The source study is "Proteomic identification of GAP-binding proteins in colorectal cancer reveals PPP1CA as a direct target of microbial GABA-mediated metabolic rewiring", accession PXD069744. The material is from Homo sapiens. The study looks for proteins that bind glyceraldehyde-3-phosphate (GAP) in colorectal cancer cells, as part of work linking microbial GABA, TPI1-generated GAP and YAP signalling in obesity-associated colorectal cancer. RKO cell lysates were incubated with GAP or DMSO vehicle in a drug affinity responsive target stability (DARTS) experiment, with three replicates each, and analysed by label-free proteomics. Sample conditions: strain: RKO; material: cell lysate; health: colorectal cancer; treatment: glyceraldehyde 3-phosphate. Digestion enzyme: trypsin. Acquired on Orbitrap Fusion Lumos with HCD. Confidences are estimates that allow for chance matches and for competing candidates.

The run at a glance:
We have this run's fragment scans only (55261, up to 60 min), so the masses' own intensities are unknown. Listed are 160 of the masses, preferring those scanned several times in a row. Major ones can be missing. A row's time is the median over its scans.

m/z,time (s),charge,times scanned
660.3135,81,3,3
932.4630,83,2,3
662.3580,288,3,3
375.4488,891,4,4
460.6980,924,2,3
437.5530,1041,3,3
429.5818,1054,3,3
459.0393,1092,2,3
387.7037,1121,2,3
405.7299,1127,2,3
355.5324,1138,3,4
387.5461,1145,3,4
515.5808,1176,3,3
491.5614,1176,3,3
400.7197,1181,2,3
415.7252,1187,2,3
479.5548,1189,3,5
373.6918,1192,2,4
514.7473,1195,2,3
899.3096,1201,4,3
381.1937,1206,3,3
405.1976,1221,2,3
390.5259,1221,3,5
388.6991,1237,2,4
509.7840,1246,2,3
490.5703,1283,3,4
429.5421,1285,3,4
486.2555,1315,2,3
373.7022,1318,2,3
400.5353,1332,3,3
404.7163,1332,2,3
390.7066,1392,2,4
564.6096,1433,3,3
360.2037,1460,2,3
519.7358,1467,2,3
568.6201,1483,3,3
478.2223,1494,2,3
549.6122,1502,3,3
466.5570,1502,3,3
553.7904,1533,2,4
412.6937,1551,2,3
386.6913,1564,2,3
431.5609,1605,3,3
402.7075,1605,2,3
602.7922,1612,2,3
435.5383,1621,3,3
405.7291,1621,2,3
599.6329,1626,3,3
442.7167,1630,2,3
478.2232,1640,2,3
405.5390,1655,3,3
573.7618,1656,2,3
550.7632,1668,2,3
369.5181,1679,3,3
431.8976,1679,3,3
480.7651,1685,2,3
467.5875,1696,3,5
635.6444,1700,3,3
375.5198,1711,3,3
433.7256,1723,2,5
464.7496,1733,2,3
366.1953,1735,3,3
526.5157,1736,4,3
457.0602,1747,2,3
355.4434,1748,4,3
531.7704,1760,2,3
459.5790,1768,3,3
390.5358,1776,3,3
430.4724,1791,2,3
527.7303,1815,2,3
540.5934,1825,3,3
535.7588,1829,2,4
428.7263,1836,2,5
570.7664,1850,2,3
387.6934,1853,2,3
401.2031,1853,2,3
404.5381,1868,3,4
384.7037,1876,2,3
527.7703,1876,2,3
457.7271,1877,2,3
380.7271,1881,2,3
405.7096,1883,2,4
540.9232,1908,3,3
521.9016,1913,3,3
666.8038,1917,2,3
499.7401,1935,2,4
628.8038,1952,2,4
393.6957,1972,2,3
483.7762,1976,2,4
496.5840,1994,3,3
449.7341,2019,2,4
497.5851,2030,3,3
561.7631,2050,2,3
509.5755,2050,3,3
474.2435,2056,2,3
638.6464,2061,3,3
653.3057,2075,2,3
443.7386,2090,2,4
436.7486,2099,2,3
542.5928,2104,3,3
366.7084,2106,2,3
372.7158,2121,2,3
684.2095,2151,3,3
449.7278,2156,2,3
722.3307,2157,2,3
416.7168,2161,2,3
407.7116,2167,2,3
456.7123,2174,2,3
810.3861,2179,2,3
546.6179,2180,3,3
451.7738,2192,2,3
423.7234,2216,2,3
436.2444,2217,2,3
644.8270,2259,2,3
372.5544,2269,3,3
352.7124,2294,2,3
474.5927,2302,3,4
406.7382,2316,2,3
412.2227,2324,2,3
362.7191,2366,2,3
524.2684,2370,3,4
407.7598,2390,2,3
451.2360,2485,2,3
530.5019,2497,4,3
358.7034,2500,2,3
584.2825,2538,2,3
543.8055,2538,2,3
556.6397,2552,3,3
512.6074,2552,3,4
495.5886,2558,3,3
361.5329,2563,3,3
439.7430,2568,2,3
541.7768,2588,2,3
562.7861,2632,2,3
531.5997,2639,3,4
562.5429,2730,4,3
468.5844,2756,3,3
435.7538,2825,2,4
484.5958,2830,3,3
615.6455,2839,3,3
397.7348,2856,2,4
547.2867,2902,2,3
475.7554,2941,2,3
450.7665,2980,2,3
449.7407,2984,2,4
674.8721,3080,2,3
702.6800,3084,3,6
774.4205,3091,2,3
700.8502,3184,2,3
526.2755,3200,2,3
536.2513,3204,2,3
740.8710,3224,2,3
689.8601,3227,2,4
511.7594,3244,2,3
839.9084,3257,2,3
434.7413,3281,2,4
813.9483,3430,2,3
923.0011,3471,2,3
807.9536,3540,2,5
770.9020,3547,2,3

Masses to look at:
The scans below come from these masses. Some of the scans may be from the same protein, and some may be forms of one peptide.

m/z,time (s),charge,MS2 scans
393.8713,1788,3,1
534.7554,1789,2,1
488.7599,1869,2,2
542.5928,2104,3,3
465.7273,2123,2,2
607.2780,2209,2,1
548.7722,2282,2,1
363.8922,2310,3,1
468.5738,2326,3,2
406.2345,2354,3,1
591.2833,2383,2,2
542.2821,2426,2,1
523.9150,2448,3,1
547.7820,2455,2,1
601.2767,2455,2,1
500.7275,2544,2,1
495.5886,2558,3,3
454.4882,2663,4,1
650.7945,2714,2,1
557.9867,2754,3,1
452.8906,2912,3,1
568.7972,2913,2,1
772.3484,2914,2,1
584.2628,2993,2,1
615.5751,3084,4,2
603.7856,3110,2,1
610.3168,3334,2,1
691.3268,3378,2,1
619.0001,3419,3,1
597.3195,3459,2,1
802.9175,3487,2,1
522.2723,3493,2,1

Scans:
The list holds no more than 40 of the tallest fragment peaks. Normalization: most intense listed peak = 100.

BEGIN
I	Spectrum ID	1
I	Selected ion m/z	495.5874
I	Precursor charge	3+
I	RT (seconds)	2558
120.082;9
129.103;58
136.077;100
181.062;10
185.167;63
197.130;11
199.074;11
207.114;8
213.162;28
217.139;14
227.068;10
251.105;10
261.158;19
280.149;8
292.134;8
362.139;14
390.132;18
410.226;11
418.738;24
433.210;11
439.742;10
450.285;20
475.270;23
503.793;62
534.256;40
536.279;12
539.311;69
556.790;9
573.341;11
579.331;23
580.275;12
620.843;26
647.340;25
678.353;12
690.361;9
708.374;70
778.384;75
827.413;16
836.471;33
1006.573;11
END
Possible identities:
- EDYAGLKEEFRK (0.99)
Peak labels:
| m/z | ion |
|---|---|
| 450.285 | y3 +FRK |
| 579.331 | y4 +E |
| 708.374 | y5 +E |
| 836.471 | y6 +K |
| 418.738 | y6++ |
| 1006.573 | y8 +GL |
| 503.793 | y8++ |
| 539.311 | y9++ +A |
| 620.843 | y10++ +Y |
| 678.353 | y11++ +D |
| 129.103 | y1-H2O |
| 690.361 | y5-H2O |
| 410.226 | y6-NH3++ |
| 227.068 | b2-H2O |
| 390.132 | b3-H2O |
| 292.134 | internal YAG |
| 534.256 | internal KEEF |
| 120.082 | F immonium |
| 136.077 | Y immonium |

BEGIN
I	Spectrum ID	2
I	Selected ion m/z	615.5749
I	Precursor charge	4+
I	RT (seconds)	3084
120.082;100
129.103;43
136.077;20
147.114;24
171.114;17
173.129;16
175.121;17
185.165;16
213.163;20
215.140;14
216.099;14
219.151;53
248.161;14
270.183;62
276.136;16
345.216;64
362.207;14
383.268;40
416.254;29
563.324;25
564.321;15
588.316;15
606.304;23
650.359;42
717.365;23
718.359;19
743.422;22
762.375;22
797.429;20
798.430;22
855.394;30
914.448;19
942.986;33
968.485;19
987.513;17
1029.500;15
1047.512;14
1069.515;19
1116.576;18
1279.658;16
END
Possible identities:
- VFQSLPHENKPLTLSNYQ[+0.9840]TNK (0.50)
- VFQSLPHENKPLTLSN[+0.9840]YQTNK (0.35)
These differ only in where the modification sits.
Peak labels, assuming the first:
| m/z | ion |
|---|---|
| 147.114 | y1 +K |
| 362.207 | y3 +TN |
| 855.394 | y7 |
| 968.485 | y8 +L |
| 1069.515 | y9 +T |
| 1279.658 | y11 +PL |
| 942.986 | y16++ |
| 129.103 | y1-H2O |
| 219.151 | a2 |
| 606.304 | internal PHENK |
| 120.082 | F immonium |
| 136.077 | Y immonium |

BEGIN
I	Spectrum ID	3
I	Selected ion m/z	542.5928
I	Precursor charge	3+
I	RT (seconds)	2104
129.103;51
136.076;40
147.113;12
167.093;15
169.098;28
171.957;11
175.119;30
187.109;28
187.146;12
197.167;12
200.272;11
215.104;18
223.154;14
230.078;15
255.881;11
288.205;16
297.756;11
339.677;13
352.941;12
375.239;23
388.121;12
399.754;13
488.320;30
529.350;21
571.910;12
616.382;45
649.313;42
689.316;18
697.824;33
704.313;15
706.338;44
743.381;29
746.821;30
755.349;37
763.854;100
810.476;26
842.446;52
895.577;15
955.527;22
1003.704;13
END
Possible identities:
- VDNDENEH[+57.0215]QLSLR (0.65)
Peak labels:
| m/z | ion |
|---|---|
| 175.119 | y1 +R |
| 288.205 | y2 +L |
| 375.239 | y3 +S |
| 488.320 | y4 +L |
| 616.382 | y5 +Q |
| 649.313 | y10++ |
| 706.338 | y11++ +N |
| 763.854 | y12++ +D |
| 215.104 | b2 +VD |
| 697.824 | y11-NH3++ |
| 187.109 | a2 |
| 230.078 | internal DN |

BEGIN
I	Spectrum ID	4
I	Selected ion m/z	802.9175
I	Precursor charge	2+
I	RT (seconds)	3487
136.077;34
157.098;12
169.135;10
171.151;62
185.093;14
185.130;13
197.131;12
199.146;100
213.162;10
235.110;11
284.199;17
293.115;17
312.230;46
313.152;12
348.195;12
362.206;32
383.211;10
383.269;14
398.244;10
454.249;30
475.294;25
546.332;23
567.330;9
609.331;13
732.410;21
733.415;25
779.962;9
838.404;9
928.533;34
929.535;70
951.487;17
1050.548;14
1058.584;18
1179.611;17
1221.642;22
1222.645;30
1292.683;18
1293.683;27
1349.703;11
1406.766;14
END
Possible identities:
- SPAGLQ[+0.9840]VLNDYLADK (0.99)
Peak labels:
| m/z | ion |
|---|---|
| 609.331 | y5 |
| 838.404 | y7 +ND |
| 951.487 | y8 +L |
| 1050.548 | y9 +V |
| 1179.611 | y10 +Q[+0.9840] |
| 1292.683 | y11 +L |
| 1349.703 | y12 +G |
| 185.093 | b2 +SP |
| 313.152 | b4 +AG |
| 157.098 | a2 |
| 136.077 | Y immonium |
| 1293.683 | y11 isotope |

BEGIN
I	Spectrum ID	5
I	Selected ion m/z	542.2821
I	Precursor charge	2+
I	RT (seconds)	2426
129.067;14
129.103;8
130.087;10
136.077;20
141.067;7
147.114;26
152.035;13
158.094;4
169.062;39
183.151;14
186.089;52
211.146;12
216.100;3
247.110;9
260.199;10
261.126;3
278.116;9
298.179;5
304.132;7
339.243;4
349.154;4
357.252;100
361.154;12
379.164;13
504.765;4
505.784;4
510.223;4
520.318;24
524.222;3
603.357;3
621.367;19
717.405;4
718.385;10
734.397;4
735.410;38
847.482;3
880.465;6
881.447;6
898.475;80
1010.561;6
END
Possible identities:
- GQYNTYPIK (0.99)
Peak labels:
| m/z | ion |
|---|---|
| 147.114 | y1 +K |
| 260.199 | y2 +I |
| 357.252 | y3 +P |
| 520.318 | y4 +Y |
| 621.367 | y5 +T |
| 735.410 | y6 +N |
| 898.475 | y7 +Y |
| 186.089 | b2 +GQ |
| 349.154 | b3 +Y |
| 129.103 | y1-H2O |
| 130.087 | y1-NH3 |
| 339.243 | y3-H2O |
| 603.357 | y5-H2O |
| 717.405 | y6-H2O |
| 718.385 | y6-NH3 |
| 880.465 | y7-H2O |
| 881.447 | y7-NH3 |
| 504.765 | y8-H2O++ |
| 169.062 | b2-NH3 |
| 158.094 | a2 |
| 183.151 | internal PI-CO |
| 211.146 | internal PI |
| 216.100 | internal NT |
| 261.126 | internal YP |
| 278.116 | internal YN |
| 361.154 | internal YNT-H2O |
| 379.164 | internal YNT |
| 136.077 | Y immonium |

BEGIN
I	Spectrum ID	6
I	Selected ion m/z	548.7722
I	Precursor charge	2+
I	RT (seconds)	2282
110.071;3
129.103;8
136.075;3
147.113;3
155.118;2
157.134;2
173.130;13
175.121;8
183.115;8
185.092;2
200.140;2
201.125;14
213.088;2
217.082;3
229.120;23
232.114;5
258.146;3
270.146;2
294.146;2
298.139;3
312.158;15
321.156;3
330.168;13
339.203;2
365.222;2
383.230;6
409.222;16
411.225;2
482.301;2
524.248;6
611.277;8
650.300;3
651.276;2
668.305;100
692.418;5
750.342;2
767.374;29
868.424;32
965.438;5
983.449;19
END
Possible identities:
- LDTVGSDAYR (0.99)
Peak labels:
| m/z | ion |
|---|---|
| 175.121 | y1 +R |
| 409.222 | y3 +AY |
| 524.248 | y4 +D |
| 611.277 | y5 +S |
| 668.305 | y6 +G |
| 767.374 | y7 +V |
| 868.424 | y8 +T |
| 983.449 | y9 +D |
| 229.120 | b2 +LD |
| 330.168 | b3 +T |
| 321.156 | y2-NH3 |
| 650.300 | y6-H2O |
| 651.276 | y6-NH3 |
| 750.342 | y7-NH3 |
| 965.438 | y9-H2O |
| 312.158 | b3-H2O |
| 411.225 | b4-H2O |
| 201.125 | a2 |
| 217.082 | internal DT |
| 258.146 | internal TVG |
| 136.075 | Y immonium |

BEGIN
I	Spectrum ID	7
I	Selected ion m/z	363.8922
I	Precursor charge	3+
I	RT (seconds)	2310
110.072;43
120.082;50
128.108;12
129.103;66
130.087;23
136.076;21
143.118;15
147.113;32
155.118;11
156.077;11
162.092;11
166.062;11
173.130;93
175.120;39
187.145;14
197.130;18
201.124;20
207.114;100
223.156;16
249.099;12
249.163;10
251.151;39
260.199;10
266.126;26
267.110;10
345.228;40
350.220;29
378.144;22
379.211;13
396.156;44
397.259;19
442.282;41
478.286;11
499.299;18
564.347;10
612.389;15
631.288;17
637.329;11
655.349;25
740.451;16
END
Possible identities:
- VIHQLGPGLR (0.99)
Peak labels:
| m/z | ion |
|---|---|
| 175.120 | y1 +R |
| 345.228 | y3 +GL |
| 442.282 | y4 +P |
| 499.299 | y5 +G |
| 612.389 | y6 +L |
| 740.451 | y7 +Q |
| 350.220 | b3 +VIH |
| 478.286 | b4 +Q |
| 379.211 | internal IHQ |
| 110.072 | H immonium |

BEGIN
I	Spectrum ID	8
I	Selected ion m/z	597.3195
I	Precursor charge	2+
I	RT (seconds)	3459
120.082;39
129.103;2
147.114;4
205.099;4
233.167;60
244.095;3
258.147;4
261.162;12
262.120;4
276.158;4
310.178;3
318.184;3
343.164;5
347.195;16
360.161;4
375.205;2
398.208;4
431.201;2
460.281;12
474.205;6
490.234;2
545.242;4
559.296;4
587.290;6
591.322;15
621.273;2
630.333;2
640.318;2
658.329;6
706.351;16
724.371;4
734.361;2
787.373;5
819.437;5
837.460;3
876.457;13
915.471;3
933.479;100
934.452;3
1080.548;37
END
Possible identities:
- IFGGLDMLAEK (0.99)
Peak labels:
| m/z | ion |
|---|---|
| 147.114 | y1 +K |
| 276.158 | y2 +E |
| 347.195 | y3 +A |
| 460.281 | y4 +L |
| 591.322 | y5 +M |
| 706.351 | y6 +D |
| 819.437 | y7 +L |
| 876.457 | y8 +G |
| 933.479 | y9 +G |
| 1080.548 | y10 +F |
| 261.162 | b2 +IF |
| 318.184 | b3 +G |
| 375.205 | b4 +G |
| 734.361 | b7 +LDM |
| 129.103 | y1-H2O |
| 258.147 | y2-H2O |
| 915.471 | y9-H2O |
| 233.167 | a2 |
| 205.099 | internal FG |
| 262.120 | internal FGG |
| 343.164 | internal GGLD |
| 360.161 | internal LDM |
| 431.201 | internal DMLA |
| 120.082 | F immonium |

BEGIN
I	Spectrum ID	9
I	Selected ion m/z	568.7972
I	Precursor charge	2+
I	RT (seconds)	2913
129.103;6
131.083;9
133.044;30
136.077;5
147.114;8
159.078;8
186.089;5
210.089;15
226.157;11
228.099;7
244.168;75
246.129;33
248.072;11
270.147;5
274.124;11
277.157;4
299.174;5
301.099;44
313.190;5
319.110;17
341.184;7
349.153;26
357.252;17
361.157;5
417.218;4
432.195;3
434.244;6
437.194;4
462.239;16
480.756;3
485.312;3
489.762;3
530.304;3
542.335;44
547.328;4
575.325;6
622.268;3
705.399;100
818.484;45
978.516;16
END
Possible identities:
- ASC[+57.0215]LYGQLPK (0.99)
Peak labels:
| m/z | ion |
|---|---|
| 147.114 | y1 +K |
| 244.168 | y2 +P |
| 357.252 | y3 +L |
| 485.312 | y4 +Q |
| 542.335 | y5 +G |
| 705.399 | y6 +Y |
| 818.484 | y7 +L |
| 978.516 | y8 +C[+57.0215] |
| 489.762 | y8++ |
| 159.078 | b2 +AS |
| 319.110 | b3 +C[+57.0215] |
| 432.195 | b4 +L |
| 129.103 | y1-H2O |
| 226.157 | y2-H2O |
| 301.099 | b3-H2O |
| 131.083 | a2 |
| 186.089 | internal GQ |
| 246.129 | internal C[+57.0215]L-CO |
| 248.072 | internal SC[+57.0215] |
| 274.124 | internal C[+57.0215]L |
| 277.157 | internal LY |
| 299.174 | internal GQL |
| 349.153 | internal YGQ |
| 361.157 | internal SC[+57.0215]L |
| 462.239 | internal LYGQ |
| 133.044 | C(cam) immonium |
| 136.077 | Y immonium |

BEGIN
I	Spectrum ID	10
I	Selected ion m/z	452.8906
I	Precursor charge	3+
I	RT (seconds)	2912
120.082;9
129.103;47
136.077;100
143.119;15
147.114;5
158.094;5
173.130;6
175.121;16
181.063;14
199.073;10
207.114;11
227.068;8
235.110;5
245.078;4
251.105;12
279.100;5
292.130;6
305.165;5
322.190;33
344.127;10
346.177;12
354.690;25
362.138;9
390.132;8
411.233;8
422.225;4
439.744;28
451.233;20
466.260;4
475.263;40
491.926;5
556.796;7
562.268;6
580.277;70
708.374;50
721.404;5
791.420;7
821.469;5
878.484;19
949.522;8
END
Relative to scan 1, this peptide measures about 128.09 Da lighter. Moved by the same mass, divided by the ion's charge: that scan's y3 to 322.190 (y2 here), y4 to 451.233 (y3 here), y5 to 580.277 (y4 here), y6 to 708.374 (y5 here), y6++ to 354.690 (y5++ here).
Possible identities:
- EDYAGLKEEFR (0.99)
Peak labels:
| m/z | ion |
|---|---|
| 175.121 | y1 +R |
| 322.190 | y2 +F |
| 451.233 | y3 +E |
| 580.277 | y4 +E |
| 708.374 | y5 +K |
| 354.690 | y5++ |
| 411.233 | y6++ +L |
| 878.484 | y7 +G |
| 439.744 | y7++ |
| 949.522 | y8 +A |
| 475.263 | y8++ |
| 556.796 | y9++ +Y |
| 245.078 | b2 +ED |
| 158.094 | y1-NH3 |
| 305.165 | y2-NH3 |
| 562.268 | y4-H2O |
| 346.177 | y5-NH3++ |
| 466.260 | y8-H2O++ |
| 227.068 | b2-H2O |
| 390.132 | b3-H2O |
| 207.114 | internal YA-CO |
| 235.110 | internal YA |
| 251.105 | internal DY-CO |
| 279.100 | internal DY |
| 292.130 | internal YAG |
| 120.082 | F immonium |
| 136.077 | Y immonium |

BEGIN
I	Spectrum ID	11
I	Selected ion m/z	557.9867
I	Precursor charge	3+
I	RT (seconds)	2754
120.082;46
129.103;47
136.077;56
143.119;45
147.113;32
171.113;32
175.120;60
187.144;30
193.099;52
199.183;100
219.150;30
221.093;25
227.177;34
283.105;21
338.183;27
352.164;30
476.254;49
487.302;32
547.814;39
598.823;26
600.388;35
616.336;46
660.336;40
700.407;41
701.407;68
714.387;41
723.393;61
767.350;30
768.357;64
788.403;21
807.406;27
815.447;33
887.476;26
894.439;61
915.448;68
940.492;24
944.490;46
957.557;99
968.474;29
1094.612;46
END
Possible identities:
- LIVDHHGTAQLQALR (0.99)
Peak labels:
| m/z | ion |
|---|---|
| 175.120 | y1 +R |
| 487.302 | y4 +QAL |
| 600.388 | y5 +L |
| 957.557 | y9 |
| 1094.612 | y10 +H |
| 547.814 | y10++ |
| 616.336 | y11++ +H |
| 723.393 | y13++ +VD |
| 227.177 | b2 +LI |
| 944.490 | b9 |
| 714.387 | y13-H2O++ |
| 199.183 | a2 |
| 352.164 | internal VDH |

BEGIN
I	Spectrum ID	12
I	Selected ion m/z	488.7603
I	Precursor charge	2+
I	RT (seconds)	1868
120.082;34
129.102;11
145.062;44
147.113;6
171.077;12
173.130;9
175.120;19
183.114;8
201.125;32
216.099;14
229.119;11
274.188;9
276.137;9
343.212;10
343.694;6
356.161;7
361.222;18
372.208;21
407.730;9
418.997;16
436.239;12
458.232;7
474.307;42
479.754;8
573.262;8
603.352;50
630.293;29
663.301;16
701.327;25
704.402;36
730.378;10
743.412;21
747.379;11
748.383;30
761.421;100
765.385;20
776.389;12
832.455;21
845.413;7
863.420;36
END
Possible identities:
- SGAGTELSVR (0.99)
Peak labels:
| m/z | ion |
|---|---|
| 175.120 | y1 +R |
| 274.188 | y2 +V |
| 361.222 | y3 +S |
| 474.307 | y4 +L |
| 603.352 | y5 +E |
| 704.402 | y6 +T |
| 761.421 | y7 +G |
| 832.455 | y8 +A |
| 145.062 | b2 +SG |
| 216.099 | b3 +A |
| 343.212 | y3-H2O |
| 343.694 | y6-H2O++ |
| 743.412 | y7-H2O |
| 372.208 | y7-H2O++ |
| 407.730 | y8-H2O++ |
| 436.239 | y9-H2O++ |
| 356.161 | b5-H2O |
| 479.754 | parent-H2O++ |
| 173.130 | internal LS-CO |
| 183.114 | internal LS-H2O |
| 201.125 | internal LS |

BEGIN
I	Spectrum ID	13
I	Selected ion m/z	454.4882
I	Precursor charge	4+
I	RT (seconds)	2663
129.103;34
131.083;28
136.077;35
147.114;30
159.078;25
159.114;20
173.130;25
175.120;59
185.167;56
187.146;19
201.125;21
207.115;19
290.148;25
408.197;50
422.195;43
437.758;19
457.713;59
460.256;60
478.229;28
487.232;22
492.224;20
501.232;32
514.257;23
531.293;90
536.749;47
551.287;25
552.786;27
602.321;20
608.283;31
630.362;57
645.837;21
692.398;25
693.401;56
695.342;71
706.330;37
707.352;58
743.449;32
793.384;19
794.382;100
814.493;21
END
Possible identities:
- GTSDRPYSHALVAGIDR (0.99)
Peak labels:
| m/z | ion |
|---|---|
| 175.120 | y1 +R |
| 290.148 | y2 +D |
| 460.256 | y4 +GI |
| 531.293 | y5 +A |
| 630.362 | y6 +V |
| 743.449 | y7 +L |
| 814.493 | y8 +A |
| 159.078 | b2 +GT |
| 501.232 | b9++ |
| 536.749 | b10++ +A |
| 492.224 | b9-H2O++ |
| 131.083 | a2 |
| 136.077 | Y immonium |

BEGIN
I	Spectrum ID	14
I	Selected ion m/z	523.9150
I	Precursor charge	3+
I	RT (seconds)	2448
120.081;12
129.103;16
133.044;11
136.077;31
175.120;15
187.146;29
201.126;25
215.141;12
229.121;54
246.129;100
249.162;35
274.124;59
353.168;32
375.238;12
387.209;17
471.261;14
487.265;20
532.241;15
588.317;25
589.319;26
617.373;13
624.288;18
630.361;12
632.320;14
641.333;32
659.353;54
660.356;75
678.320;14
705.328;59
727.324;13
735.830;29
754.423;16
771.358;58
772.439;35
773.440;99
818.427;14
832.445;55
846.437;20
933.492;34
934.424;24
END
Possible identities:
- VDNDENEHQ[+0.9840]LSLR (0.85)
Peak labels:
| m/z | ion |
|---|---|
| 175.120 | y1 +R |
| 375.238 | y3 +SL |
| 617.373 | y5 +Q[+0.9840]L |
| 754.423 | y6 +H |
| 678.320 | y11++ |
| 735.830 | y12++ +D |
| 727.324 | y12-NH3++ |

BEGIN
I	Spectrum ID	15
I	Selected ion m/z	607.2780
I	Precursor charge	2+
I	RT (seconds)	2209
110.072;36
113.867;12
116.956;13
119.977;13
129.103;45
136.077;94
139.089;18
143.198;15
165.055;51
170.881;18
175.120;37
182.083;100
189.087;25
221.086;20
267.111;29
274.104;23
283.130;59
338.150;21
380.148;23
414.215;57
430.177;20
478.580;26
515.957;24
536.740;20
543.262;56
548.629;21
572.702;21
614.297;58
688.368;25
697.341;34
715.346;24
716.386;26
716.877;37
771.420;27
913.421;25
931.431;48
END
Possible identities:
- LYHEATTDTY (0.99)
Peak labels:
| m/z | ion |
|---|---|
| 182.083 | y1 +Y |
| 283.130 | y2 +T |
| 414.215 | b3 +LYH |
| 543.262 | b4 +E |
| 614.297 | b5 +A |
| 715.346 | b6 +T |
| 931.431 | b8 +TD |
| 380.148 | y3-H2O |
| 697.341 | b6-H2O |
| 913.421 | b8-H2O |
| 267.111 | internal HE |
| 338.150 | internal HEA |
| 430.177 | internal YHE |
| 110.072 | H immonium |
| 136.077 | Y immonium |

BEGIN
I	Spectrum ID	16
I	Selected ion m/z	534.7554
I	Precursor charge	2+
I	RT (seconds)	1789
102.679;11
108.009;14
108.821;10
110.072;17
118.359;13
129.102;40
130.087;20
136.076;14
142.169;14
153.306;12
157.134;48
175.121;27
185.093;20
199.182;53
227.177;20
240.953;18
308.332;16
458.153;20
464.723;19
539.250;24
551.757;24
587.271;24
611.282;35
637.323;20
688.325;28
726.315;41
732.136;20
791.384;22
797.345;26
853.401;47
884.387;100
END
Possible identities:
- ALSADQ[+0.9840]GSYR (0.95)
Peak labels:
| m/z | ion |
|---|---|
| 175.121 | y1 +R |
| 611.282 | y5 |
| 726.315 | y6 +D |
| 797.345 | y7 +A |
| 884.387 | y8 +S |
| 587.271 | b6 |
| 157.134 | a2 |
| 136.076 | Y immonium |

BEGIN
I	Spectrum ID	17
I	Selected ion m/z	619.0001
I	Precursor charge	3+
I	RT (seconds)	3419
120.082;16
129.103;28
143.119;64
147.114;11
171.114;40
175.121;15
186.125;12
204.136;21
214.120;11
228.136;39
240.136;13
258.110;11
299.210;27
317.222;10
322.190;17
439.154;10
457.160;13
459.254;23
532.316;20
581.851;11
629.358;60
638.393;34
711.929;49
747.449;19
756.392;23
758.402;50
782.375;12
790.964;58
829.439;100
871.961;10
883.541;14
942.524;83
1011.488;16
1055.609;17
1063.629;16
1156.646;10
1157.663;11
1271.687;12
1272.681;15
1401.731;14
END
Possible identities:
- IGGVQQ[+0.9840]DTILAEGLHFR (0.45)
- IGGVQ[+0.9840]QDTILAEGLHFR (0.45)
These differ only in where the modification sits.
Peak labels, assuming the first:
| m/z | ion |
|---|---|
| 175.121 | y1 +R |
| 322.190 | y2 +F |
| 459.254 | y3 +H |
| 629.358 | y5 +GL |
| 758.402 | y6 +E |
| 829.439 | y7 +A |
| 942.524 | y8 +L |
| 1055.609 | y9 +I |
| 1271.687 | y11 +DT |
| 171.114 | b2 +IG |
| 228.136 | b3 +G |
| 756.392 | y13-NH3++ |
| 782.375 | b8-H2O |
| 143.119 | a2 |
| 214.120 | internal GGV |
| 258.110 | internal QQ[+0.9840] |
| 120.082 | F immonium |
| 1272.681 | y11 isotope |

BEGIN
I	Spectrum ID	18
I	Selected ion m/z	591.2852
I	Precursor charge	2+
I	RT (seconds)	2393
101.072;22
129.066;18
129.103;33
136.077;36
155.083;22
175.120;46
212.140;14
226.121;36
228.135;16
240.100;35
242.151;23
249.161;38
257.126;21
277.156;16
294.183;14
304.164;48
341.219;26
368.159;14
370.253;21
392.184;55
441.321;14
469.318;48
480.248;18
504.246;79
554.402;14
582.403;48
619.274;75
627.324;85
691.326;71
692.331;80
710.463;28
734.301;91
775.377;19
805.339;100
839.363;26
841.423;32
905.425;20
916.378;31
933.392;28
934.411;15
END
Possible identities:
- ATAVM[+15.9949]PDGQ[+0.9840]FK (0.75)
Peak labels:
| m/z | ion |
|---|---|
| 294.183 | y2 +FK |
| 480.248 | y4 +GQ[+0.9840] |
| 692.331 | y6 +PD |
| 839.363 | y7 +M[+15.9949] |
| 129.103 | y1-H2O |
| 277.156 | y2-NH3 |
| 155.083 | b2-H2O |
| 226.121 | b3-H2O |

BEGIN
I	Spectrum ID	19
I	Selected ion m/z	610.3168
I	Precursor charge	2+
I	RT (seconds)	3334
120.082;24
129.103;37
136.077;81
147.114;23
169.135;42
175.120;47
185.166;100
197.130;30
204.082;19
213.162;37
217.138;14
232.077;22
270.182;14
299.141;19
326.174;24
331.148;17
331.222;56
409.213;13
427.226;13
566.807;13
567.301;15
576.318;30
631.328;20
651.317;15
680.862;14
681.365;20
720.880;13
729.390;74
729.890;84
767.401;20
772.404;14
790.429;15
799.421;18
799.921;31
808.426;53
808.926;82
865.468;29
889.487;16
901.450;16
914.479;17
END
Possible identities:
- C[+57.0215]AVVDVPFGGAK (0.65)
Peak labels:
| m/z | ion |
|---|---|
| 147.114 | y1 +K |
| 576.318 | y6 |
| 889.487 | y9 +VDV |
| 232.077 | b2 +C[+57.0215]A |
| 331.148 | b3 +V |
| 129.103 | y1-H2O |
| 772.404 | y8-H2O |
| 204.082 | a2 |
| 120.082 | F immonium |

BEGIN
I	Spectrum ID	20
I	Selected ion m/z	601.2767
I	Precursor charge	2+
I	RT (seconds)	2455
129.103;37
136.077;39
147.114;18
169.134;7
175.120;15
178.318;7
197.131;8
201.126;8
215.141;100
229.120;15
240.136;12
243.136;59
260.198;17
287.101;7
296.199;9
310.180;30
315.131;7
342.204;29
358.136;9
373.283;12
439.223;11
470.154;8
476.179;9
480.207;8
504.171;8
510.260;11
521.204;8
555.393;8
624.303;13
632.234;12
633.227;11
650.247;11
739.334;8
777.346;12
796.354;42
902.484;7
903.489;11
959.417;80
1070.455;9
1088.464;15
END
Possible identities:
- LEYGDNAEKY (0.99)
Peak labels:
| m/z | ion |
|---|---|
| 310.180 | y2 +KY |
| 439.223 | y3 +E |
| 510.260 | y4 +A |
| 624.303 | y5 +N |
| 739.334 | y6 +D |
| 796.354 | y7 +G |
| 959.417 | y8 +Y |
| 480.207 | y8++ |
| 1088.464 | y9 +E |
| 243.136 | b2 +LE |
| 1070.455 | y9-H2O |
| 215.141 | a2 |
| 287.101 | internal GDN |
| 315.131 | internal NAE |
| 358.136 | internal GDNA |
| 136.077 | Y immonium |

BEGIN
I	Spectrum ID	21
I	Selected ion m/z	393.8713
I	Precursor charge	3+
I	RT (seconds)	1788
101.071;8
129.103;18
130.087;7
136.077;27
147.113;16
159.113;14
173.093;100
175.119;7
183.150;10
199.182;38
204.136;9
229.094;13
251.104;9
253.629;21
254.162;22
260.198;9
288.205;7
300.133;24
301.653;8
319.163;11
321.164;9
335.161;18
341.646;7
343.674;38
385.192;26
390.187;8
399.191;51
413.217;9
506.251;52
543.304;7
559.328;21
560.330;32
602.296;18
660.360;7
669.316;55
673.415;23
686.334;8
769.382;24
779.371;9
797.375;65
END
Possible identities:
- RPHDYQPLPG (0.99)
Peak labels:
| m/z | ion |
|---|---|
| 173.093 | y2 +PG |
| 254.162 | b2 +RP |
| 506.251 | b4 +HD |
| 253.629 | b4++ |
| 669.316 | b5 +Y |
| 335.161 | b5++ |
| 797.375 | b6 +Q |
| 399.191 | b6++ |
| 779.371 | b6-H2O |
| 390.187 | b6-H2O++ |
| 769.382 | a6 |
| 101.071 | Q immonium |
| 136.077 | Y immonium |

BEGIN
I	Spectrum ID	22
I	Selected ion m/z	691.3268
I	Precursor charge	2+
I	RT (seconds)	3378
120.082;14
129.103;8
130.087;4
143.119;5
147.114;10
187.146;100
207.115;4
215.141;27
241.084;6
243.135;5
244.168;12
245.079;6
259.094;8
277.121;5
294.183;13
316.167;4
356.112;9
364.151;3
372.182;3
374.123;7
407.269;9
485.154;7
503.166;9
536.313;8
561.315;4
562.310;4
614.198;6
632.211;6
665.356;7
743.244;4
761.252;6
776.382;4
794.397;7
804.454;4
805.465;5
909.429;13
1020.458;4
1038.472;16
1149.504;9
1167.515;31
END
Possible identities:
- TLEEDEEELFK (0.99)
Peak labels:
| m/z | ion |
|---|---|
| 147.114 | y1 +K |
| 294.183 | y2 +F |
| 407.269 | y3 +L |
| 536.313 | y4 +E |
| 665.356 | y5 +E |
| 794.397 | y6 +E |
| 909.429 | y7 +D |
| 1038.472 | y8 +E |
| 1167.515 | y9 +E |
| 215.141 | b2 +TL |
| 129.103 | y1-H2O |
| 130.087 | y1-NH3 |
| 776.382 | y6-H2O |
| 1020.458 | y8-H2O |
| 1149.504 | y9-H2O |
| 187.146 | a2 |
| 241.084 | internal EE-H2O |
| 243.135 | internal LE |
| 245.079 | internal ED |
| 259.094 | internal EE |
| 356.112 | internal EED-H2O |
| 372.182 | internal LEE |
| 374.123 | internal EED |
| 503.166 | internal EEDE |
| 120.082 | F immonium |

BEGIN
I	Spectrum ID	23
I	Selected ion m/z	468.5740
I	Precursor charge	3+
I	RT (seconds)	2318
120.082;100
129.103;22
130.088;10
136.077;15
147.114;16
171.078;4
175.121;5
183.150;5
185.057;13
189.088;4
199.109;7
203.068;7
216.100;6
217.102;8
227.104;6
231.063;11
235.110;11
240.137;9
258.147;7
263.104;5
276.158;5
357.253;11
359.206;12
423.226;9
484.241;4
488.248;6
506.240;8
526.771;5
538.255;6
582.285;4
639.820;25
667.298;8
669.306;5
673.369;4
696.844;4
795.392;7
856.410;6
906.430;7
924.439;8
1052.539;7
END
Compared with scan 5, this peptide measures about 320.15 Da heavier. Shared peaks include scan 5's y1 and y3. Shifted by that mass: that scan's b2 to 506.240 (b4 here), b3 to 669.306 (b5 here).
Possible identities:
- YRGQ[+0.9840]YNTYPIK (0.70)
Peak labels:
| m/z | ion |
|---|---|
| 147.114 | y1 +K |
| 357.253 | y3 +PI |
| 506.240 | b4 |
| 669.306 | b5 +Y |
| 129.103 | y1-H2O |
| 130.088 | y1-NH3 |
| 359.206 | y6-H2O++ |
| 136.077 | Y immonium |

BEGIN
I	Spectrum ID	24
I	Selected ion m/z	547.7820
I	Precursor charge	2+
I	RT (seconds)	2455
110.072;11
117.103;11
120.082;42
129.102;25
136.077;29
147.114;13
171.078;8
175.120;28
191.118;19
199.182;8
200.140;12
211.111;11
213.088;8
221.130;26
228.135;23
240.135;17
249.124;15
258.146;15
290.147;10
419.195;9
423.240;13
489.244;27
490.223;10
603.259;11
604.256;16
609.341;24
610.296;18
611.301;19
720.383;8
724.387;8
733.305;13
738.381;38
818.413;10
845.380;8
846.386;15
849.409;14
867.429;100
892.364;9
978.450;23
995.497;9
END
Possible identities:
- VQEESVTFR (0.99)
Peak labels:
| m/z | ion |
|---|---|
| 175.120 | y1 +R |
| 423.240 | y3 +TF |
| 609.341 | y5 +SV |
| 738.381 | y6 +E |
| 867.429 | y7 +E |
| 995.497 | y8 +Q |
| 228.135 | b2 +VQ |
| 720.383 | y6-H2O |
| 849.409 | y7-H2O |
| 978.450 | y8-NH3 |
| 489.244 | y8-H2O++ |
| 211.111 | b2-NH3 |
| 200.140 | a2 |
| 221.130 | internal TF-CO |
| 249.124 | internal TF |
| 120.082 | F immonium |

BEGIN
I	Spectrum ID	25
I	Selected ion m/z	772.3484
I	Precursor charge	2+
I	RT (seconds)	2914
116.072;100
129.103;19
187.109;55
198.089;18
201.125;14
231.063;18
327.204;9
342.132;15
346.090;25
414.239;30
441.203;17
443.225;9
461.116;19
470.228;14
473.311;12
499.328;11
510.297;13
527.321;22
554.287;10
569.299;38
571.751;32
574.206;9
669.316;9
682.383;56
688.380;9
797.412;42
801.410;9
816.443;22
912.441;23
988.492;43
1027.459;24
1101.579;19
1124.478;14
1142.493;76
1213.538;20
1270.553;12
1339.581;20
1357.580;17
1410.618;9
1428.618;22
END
Possible identities:
- KPEDVLDDDDAGSAP (0.99)
Peak labels:
| m/z | ion |
|---|---|
| 116.072 | y1 +P |
| 187.109 | y2 +A |
| 470.228 | b4 |
| 569.299 | b5 +V |
| 682.383 | b6 +L |
| 797.412 | b7 +D |
| 912.441 | b8 +D |
| 1027.459 | b9 +D |
| 1142.493 | b10 +D |
| 571.751 | b10++ |
| 1213.538 | b11 +A |
| 1270.553 | b12 +G |
| 1357.580 | b13 +S |
| 1428.618 | b14 +A |
| 1124.478 | b10-H2O |
| 1339.581 | b13-H2O |
| 1410.618 | b14-H2O |
| 327.204 | a3 |
| 231.063 | internal DD |
| 342.132 | internal PED |
| 346.090 | internal DDD |
| 441.203 | internal PEDV |
| 461.116 | internal DDDD |
| 554.287 | internal PEDVL |
| 669.316 | internal PEDVLD |

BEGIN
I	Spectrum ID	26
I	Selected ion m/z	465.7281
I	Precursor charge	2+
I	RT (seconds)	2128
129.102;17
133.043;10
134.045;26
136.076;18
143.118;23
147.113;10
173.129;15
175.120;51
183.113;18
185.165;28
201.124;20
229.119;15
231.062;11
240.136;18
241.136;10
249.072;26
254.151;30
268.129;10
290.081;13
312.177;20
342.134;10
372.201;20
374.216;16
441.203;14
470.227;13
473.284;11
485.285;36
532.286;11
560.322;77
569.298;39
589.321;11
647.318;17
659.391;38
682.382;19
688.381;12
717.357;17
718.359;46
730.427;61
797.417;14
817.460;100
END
Against scan 25, this peptide measures about 613.24 Da lighter. The peaks in common include scan 25's b4, b5, b6 and b7.
Possible identities:
- KPEDVLDD (0.95)
Peak labels:
| m/z | ion |
|---|---|
| 134.045 | y1 +D |
| 249.072 | y2 +D |
| 470.227 | b4 |
| 569.298 | b5 +V |
| 682.382 | b6 +L |
| 797.417 | b7 +D |
| 231.062 | y2-H2O |

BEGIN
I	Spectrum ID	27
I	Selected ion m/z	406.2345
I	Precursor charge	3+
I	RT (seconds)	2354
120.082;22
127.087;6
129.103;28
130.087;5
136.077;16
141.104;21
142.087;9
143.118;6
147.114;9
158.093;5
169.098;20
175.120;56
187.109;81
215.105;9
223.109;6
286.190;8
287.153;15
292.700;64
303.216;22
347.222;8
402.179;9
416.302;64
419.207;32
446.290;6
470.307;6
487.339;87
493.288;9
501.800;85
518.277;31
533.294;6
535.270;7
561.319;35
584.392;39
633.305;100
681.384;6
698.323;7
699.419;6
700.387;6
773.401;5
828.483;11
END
Possible identities:
- DVFRDPALKR (0.99)
Peak labels:
| m/z | ion |
|---|---|
| 175.120 | y1 +R |
| 303.216 | y2 +K |
| 416.302 | y3 +L |
| 487.339 | y4 +A |
| 584.392 | y5 +P |
| 292.700 | y5++ |
| 699.419 | y6 +D |
| 501.800 | y8++ +FR |
| 215.105 | b2 +DV |
| 518.277 | b4 +FR |
| 633.305 | b5 +D |
| 158.093 | y1-NH3 |
| 286.190 | y2-NH3 |
| 470.307 | y4-NH3 |
| 493.288 | y8-NH3++ |
| 187.109 | a2 |
| 141.104 | internal PA-CO |
| 169.098 | internal PA |
| 419.207 | internal FRD |
| 120.082 | F immonium |

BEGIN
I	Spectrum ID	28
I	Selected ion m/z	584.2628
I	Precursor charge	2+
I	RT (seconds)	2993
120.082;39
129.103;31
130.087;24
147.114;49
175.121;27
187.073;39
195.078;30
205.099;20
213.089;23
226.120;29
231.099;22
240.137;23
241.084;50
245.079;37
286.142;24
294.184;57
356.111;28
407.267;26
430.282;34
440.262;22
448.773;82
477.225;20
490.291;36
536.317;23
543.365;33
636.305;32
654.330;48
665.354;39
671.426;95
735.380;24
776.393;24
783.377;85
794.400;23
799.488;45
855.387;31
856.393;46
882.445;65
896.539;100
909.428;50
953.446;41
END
Relative to scan 22, the neutral mass is about 214.13 Da lighter. Recurring here: that scan's y1, y2, y3, y4, y5, y6 and y7.
Possible identities:
- EEDEEELFK (0.99)
Peak labels:
| m/z | ion |
|---|---|
| 147.114 | y1 +K |
| 294.184 | y2 +F |
| 407.267 | y3 +L |
| 536.317 | y4 +E |
| 665.354 | y5 +E |
| 794.400 | y6 +E |
| 909.428 | y7 +D |
| 129.103 | y1-H2O |
| 130.087 | y1-NH3 |
| 776.393 | y6-H2O |
| 241.084 | b2-H2O |
| 356.111 | b3-H2O |
| 231.099 | a2 |
| 120.082 | F immonium |

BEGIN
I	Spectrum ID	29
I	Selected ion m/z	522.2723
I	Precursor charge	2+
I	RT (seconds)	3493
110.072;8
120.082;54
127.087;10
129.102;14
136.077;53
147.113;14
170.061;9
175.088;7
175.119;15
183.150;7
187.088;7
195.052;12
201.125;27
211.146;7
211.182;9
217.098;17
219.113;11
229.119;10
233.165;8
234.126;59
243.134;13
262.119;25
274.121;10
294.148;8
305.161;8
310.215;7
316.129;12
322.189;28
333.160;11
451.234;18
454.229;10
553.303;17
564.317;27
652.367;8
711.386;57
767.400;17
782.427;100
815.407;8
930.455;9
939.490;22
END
Possible identities:
- NFAFLEFR (0.99)
Peak labels:
| m/z | ion |
|---|---|
| 175.119 | y1 +R |
| 322.189 | y2 +F |
| 451.234 | y3 +E |
| 564.317 | y4 +L |
| 711.386 | y5 +F |
| 782.427 | y6 +A |
| 262.119 | b2 +NF |
| 333.160 | b3 +A |
| 316.129 | b3-NH3 |
| 234.126 | a2 |
| 305.161 | a3 |
| 219.113 | internal FA |
| 243.134 | internal LE |
| 120.082 | F immonium |

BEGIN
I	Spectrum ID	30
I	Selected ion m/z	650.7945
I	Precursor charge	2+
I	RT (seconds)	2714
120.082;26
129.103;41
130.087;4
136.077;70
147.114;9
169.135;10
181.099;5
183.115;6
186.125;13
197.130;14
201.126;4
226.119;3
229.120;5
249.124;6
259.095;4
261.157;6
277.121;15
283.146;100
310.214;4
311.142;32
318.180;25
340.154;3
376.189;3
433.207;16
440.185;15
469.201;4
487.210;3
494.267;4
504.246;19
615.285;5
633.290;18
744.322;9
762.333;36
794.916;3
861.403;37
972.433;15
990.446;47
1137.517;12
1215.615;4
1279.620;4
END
Possible identities:
- YFEVEEADGNK (0.99)
Peak labels:
| m/z | ion |
|---|---|
| 147.114 | y1 +K |
| 261.157 | y2 +N |
| 318.180 | y3 +G |
| 433.207 | y4 +D |
| 504.246 | y5 +A |
| 633.290 | y6 +E |
| 762.333 | y7 +E |
| 861.403 | y8 +V |
| 990.446 | y9 +E |
| 1137.517 | y10 +F |
| 311.142 | b2 +YF |
| 440.185 | b3 +E |
| 129.103 | y1-H2O |
| 130.087 | y1-NH3 |
| 615.285 | y6-H2O |
| 744.322 | y7-H2O |
| 972.433 | y9-H2O |
| 283.146 | a2 |
| 201.126 | internal EV-CO |
| 229.120 | internal EV |
| 249.124 | internal FE-CO |
| 259.095 | internal EE |
| 277.121 | internal FE |
| 376.189 | internal FEV |
| 487.210 | internal EVEE |
| 120.082 | F immonium |
| 136.077 | Y immonium |

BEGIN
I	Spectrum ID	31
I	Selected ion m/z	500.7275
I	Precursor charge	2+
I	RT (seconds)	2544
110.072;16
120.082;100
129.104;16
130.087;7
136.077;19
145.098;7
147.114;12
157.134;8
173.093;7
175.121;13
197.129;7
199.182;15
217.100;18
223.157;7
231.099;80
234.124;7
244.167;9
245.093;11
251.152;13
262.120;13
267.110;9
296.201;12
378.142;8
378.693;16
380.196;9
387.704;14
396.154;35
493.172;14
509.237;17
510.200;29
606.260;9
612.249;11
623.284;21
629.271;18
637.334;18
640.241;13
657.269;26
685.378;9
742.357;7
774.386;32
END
Possible identities:
- FNEEHIPD (0.40)
Peak labels:
| m/z | ion |
|---|---|
| 231.099 | y2 +PD |
| 262.120 | b2 +FN |
| 657.269 | b5 +EEH |
| 245.093 | b2-NH3 |
| 640.241 | b5-NH3 |
| 234.124 | a2 |
| 629.271 | a5 |
| 378.142 | internal EEH-H2O |
| 380.196 | internal EHI |
| 396.154 | internal EEH |
| 509.237 | internal EEHI |
| 110.072 | H immonium |
| 120.082 | F immonium |

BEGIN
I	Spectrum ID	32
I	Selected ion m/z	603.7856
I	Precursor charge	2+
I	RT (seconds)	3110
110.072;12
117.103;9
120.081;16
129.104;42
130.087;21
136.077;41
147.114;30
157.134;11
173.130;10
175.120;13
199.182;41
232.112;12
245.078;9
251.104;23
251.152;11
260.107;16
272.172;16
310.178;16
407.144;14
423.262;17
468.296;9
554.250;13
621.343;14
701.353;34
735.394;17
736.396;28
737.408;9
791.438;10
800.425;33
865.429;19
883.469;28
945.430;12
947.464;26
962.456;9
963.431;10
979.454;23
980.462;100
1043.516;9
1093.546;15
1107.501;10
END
Possible identities:
- VC[+57.0215]M[+15.9949]VYDLYK (0.99)
Peak labels:
| m/z | ion |
|---|---|
| 147.114 | y1 +K |
| 310.178 | y2 +Y |
| 423.262 | y3 +L |
| 701.353 | y5 +YD |
| 800.425 | y6 +V |
| 947.464 | y7 +M[+15.9949] |
| 1107.501 | y8 +C[+57.0215] |
| 554.250 | y8++ |
| 260.107 | b2 +VC[+57.0215] |
| 407.144 | b3 +M[+15.9949] |
| 129.104 | y1-H2O |
| 130.087 | y1-NH3 |
| 232.112 | a2 |
| 136.077 | Y immonium |

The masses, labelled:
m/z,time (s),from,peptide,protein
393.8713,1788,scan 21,RPHDYQPLPG,U2AF2
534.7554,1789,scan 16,ALSADQ[+0.9840]GSYR,PTGFRN
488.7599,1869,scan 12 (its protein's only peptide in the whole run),SGAGTELSVR,SIRPA (or a close relative) (rests on one peptide)
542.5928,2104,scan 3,VDNDENEH[+57.0215]QLSLR (uncertain),"NPM1, if the peptide is right"
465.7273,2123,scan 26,KPEDVLDD,BSG
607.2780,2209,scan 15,LYHEATTDTY,TMEM70
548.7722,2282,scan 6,LDTVGSDAYR,PTGFRN
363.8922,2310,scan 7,VIHQLGPGLR,TOMM40
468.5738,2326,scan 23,YRGQ[+0.9840]YNTYPIK (uncertain),"SEC61A1, if the peptide is right"
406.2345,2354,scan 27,DVFRDPALKR,RPL27
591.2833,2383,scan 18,ATAVM[+15.9949]PDGQ[+0.9840]FK (uncertain),"PRDX1, if the peptide is right"
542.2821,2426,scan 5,GQYNTYPIK,SEC61A1
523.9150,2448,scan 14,VDNDENEHQ[+0.9840]LSLR,NPM1
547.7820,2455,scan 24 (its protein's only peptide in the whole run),VQEESVTFR,RAD1 (rests on one peptide)
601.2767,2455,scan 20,LEYGDNAEKY,RTRAF
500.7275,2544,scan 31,FNEEHIPD (only a guess),"FLNA, if the peptide is right"
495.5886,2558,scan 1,EDYAGLKEEFRK,GSTO1
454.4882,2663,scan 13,GTSDRPYSHALVAGIDR,RPL27
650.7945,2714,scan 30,YFEVEEADGNK,CPOX
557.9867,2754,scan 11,LIVDHHGTAQLQALR,INTS3
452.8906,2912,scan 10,EDYAGLKEEFR,GSTO1
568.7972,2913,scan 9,ASC[+57.0215]LYGQLPK,GSTP1
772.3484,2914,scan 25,KPEDVLDDDDAGSAP,BSG
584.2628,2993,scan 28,EEDEEELFK,RANBP1
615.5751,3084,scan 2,VFQSLPHENKPLTLSNYQ[+0.9840]TNK (site uncertain),CSTB
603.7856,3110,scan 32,VC[+57.0215]M[+15.9949]VYDLYK,ATIC
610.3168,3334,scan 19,C[+57.0215]AVVDVPFGGAK (uncertain),"GLUD1 (or a close relative), if the peptide is right"
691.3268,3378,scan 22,TLEEDEEELFK,RANBP1
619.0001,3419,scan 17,IGGVQQ[+0.9840]DTILAEGLHFR (site uncertain),PHB2
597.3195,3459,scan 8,IFGGLDMLAEK,ANP32B
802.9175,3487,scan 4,SPAGLQ[+0.9840]VLNDYLADK,EEF1B2
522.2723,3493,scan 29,NFAFLEFR,U2AF2

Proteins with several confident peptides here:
- Scans 1 and 10: 2 peptides of Glutathione S-transferase omega-1 (GSTO1, P78417). These scans cover residues 137-148 of its 241 residues.
- Scans 6 and 16: 2 peptides of Prostaglandin F2 receptor negative regulator (PTGFRN, Q9P2B2). These scans cover residues 222-231 and 237-246 of its 879 residues.
- Scans 13 and 27: 2 peptides of Large ribosomal subunit protein eL27 (RPL27, P61353). These scans cover residues 32-48 and 99-108 of its 136 residues.
- Scans 21 and 29: 2 peptides of Splicing factor U2AF 65 kDa subunit (U2AF2, P26368). These scans cover residues 196-203 and 228-237 of its 475 residues.
- Scans 22 and 28: 2 peptides of Ran-specific GTPase-activating protein (RANBP1, P43487). These scans cover residues 40-50 of its 201 residues.
- Scans 25 and 26: 2 peptides of Basigin (BSG, P35613). These scans cover residues 350-364 of its 385 residues.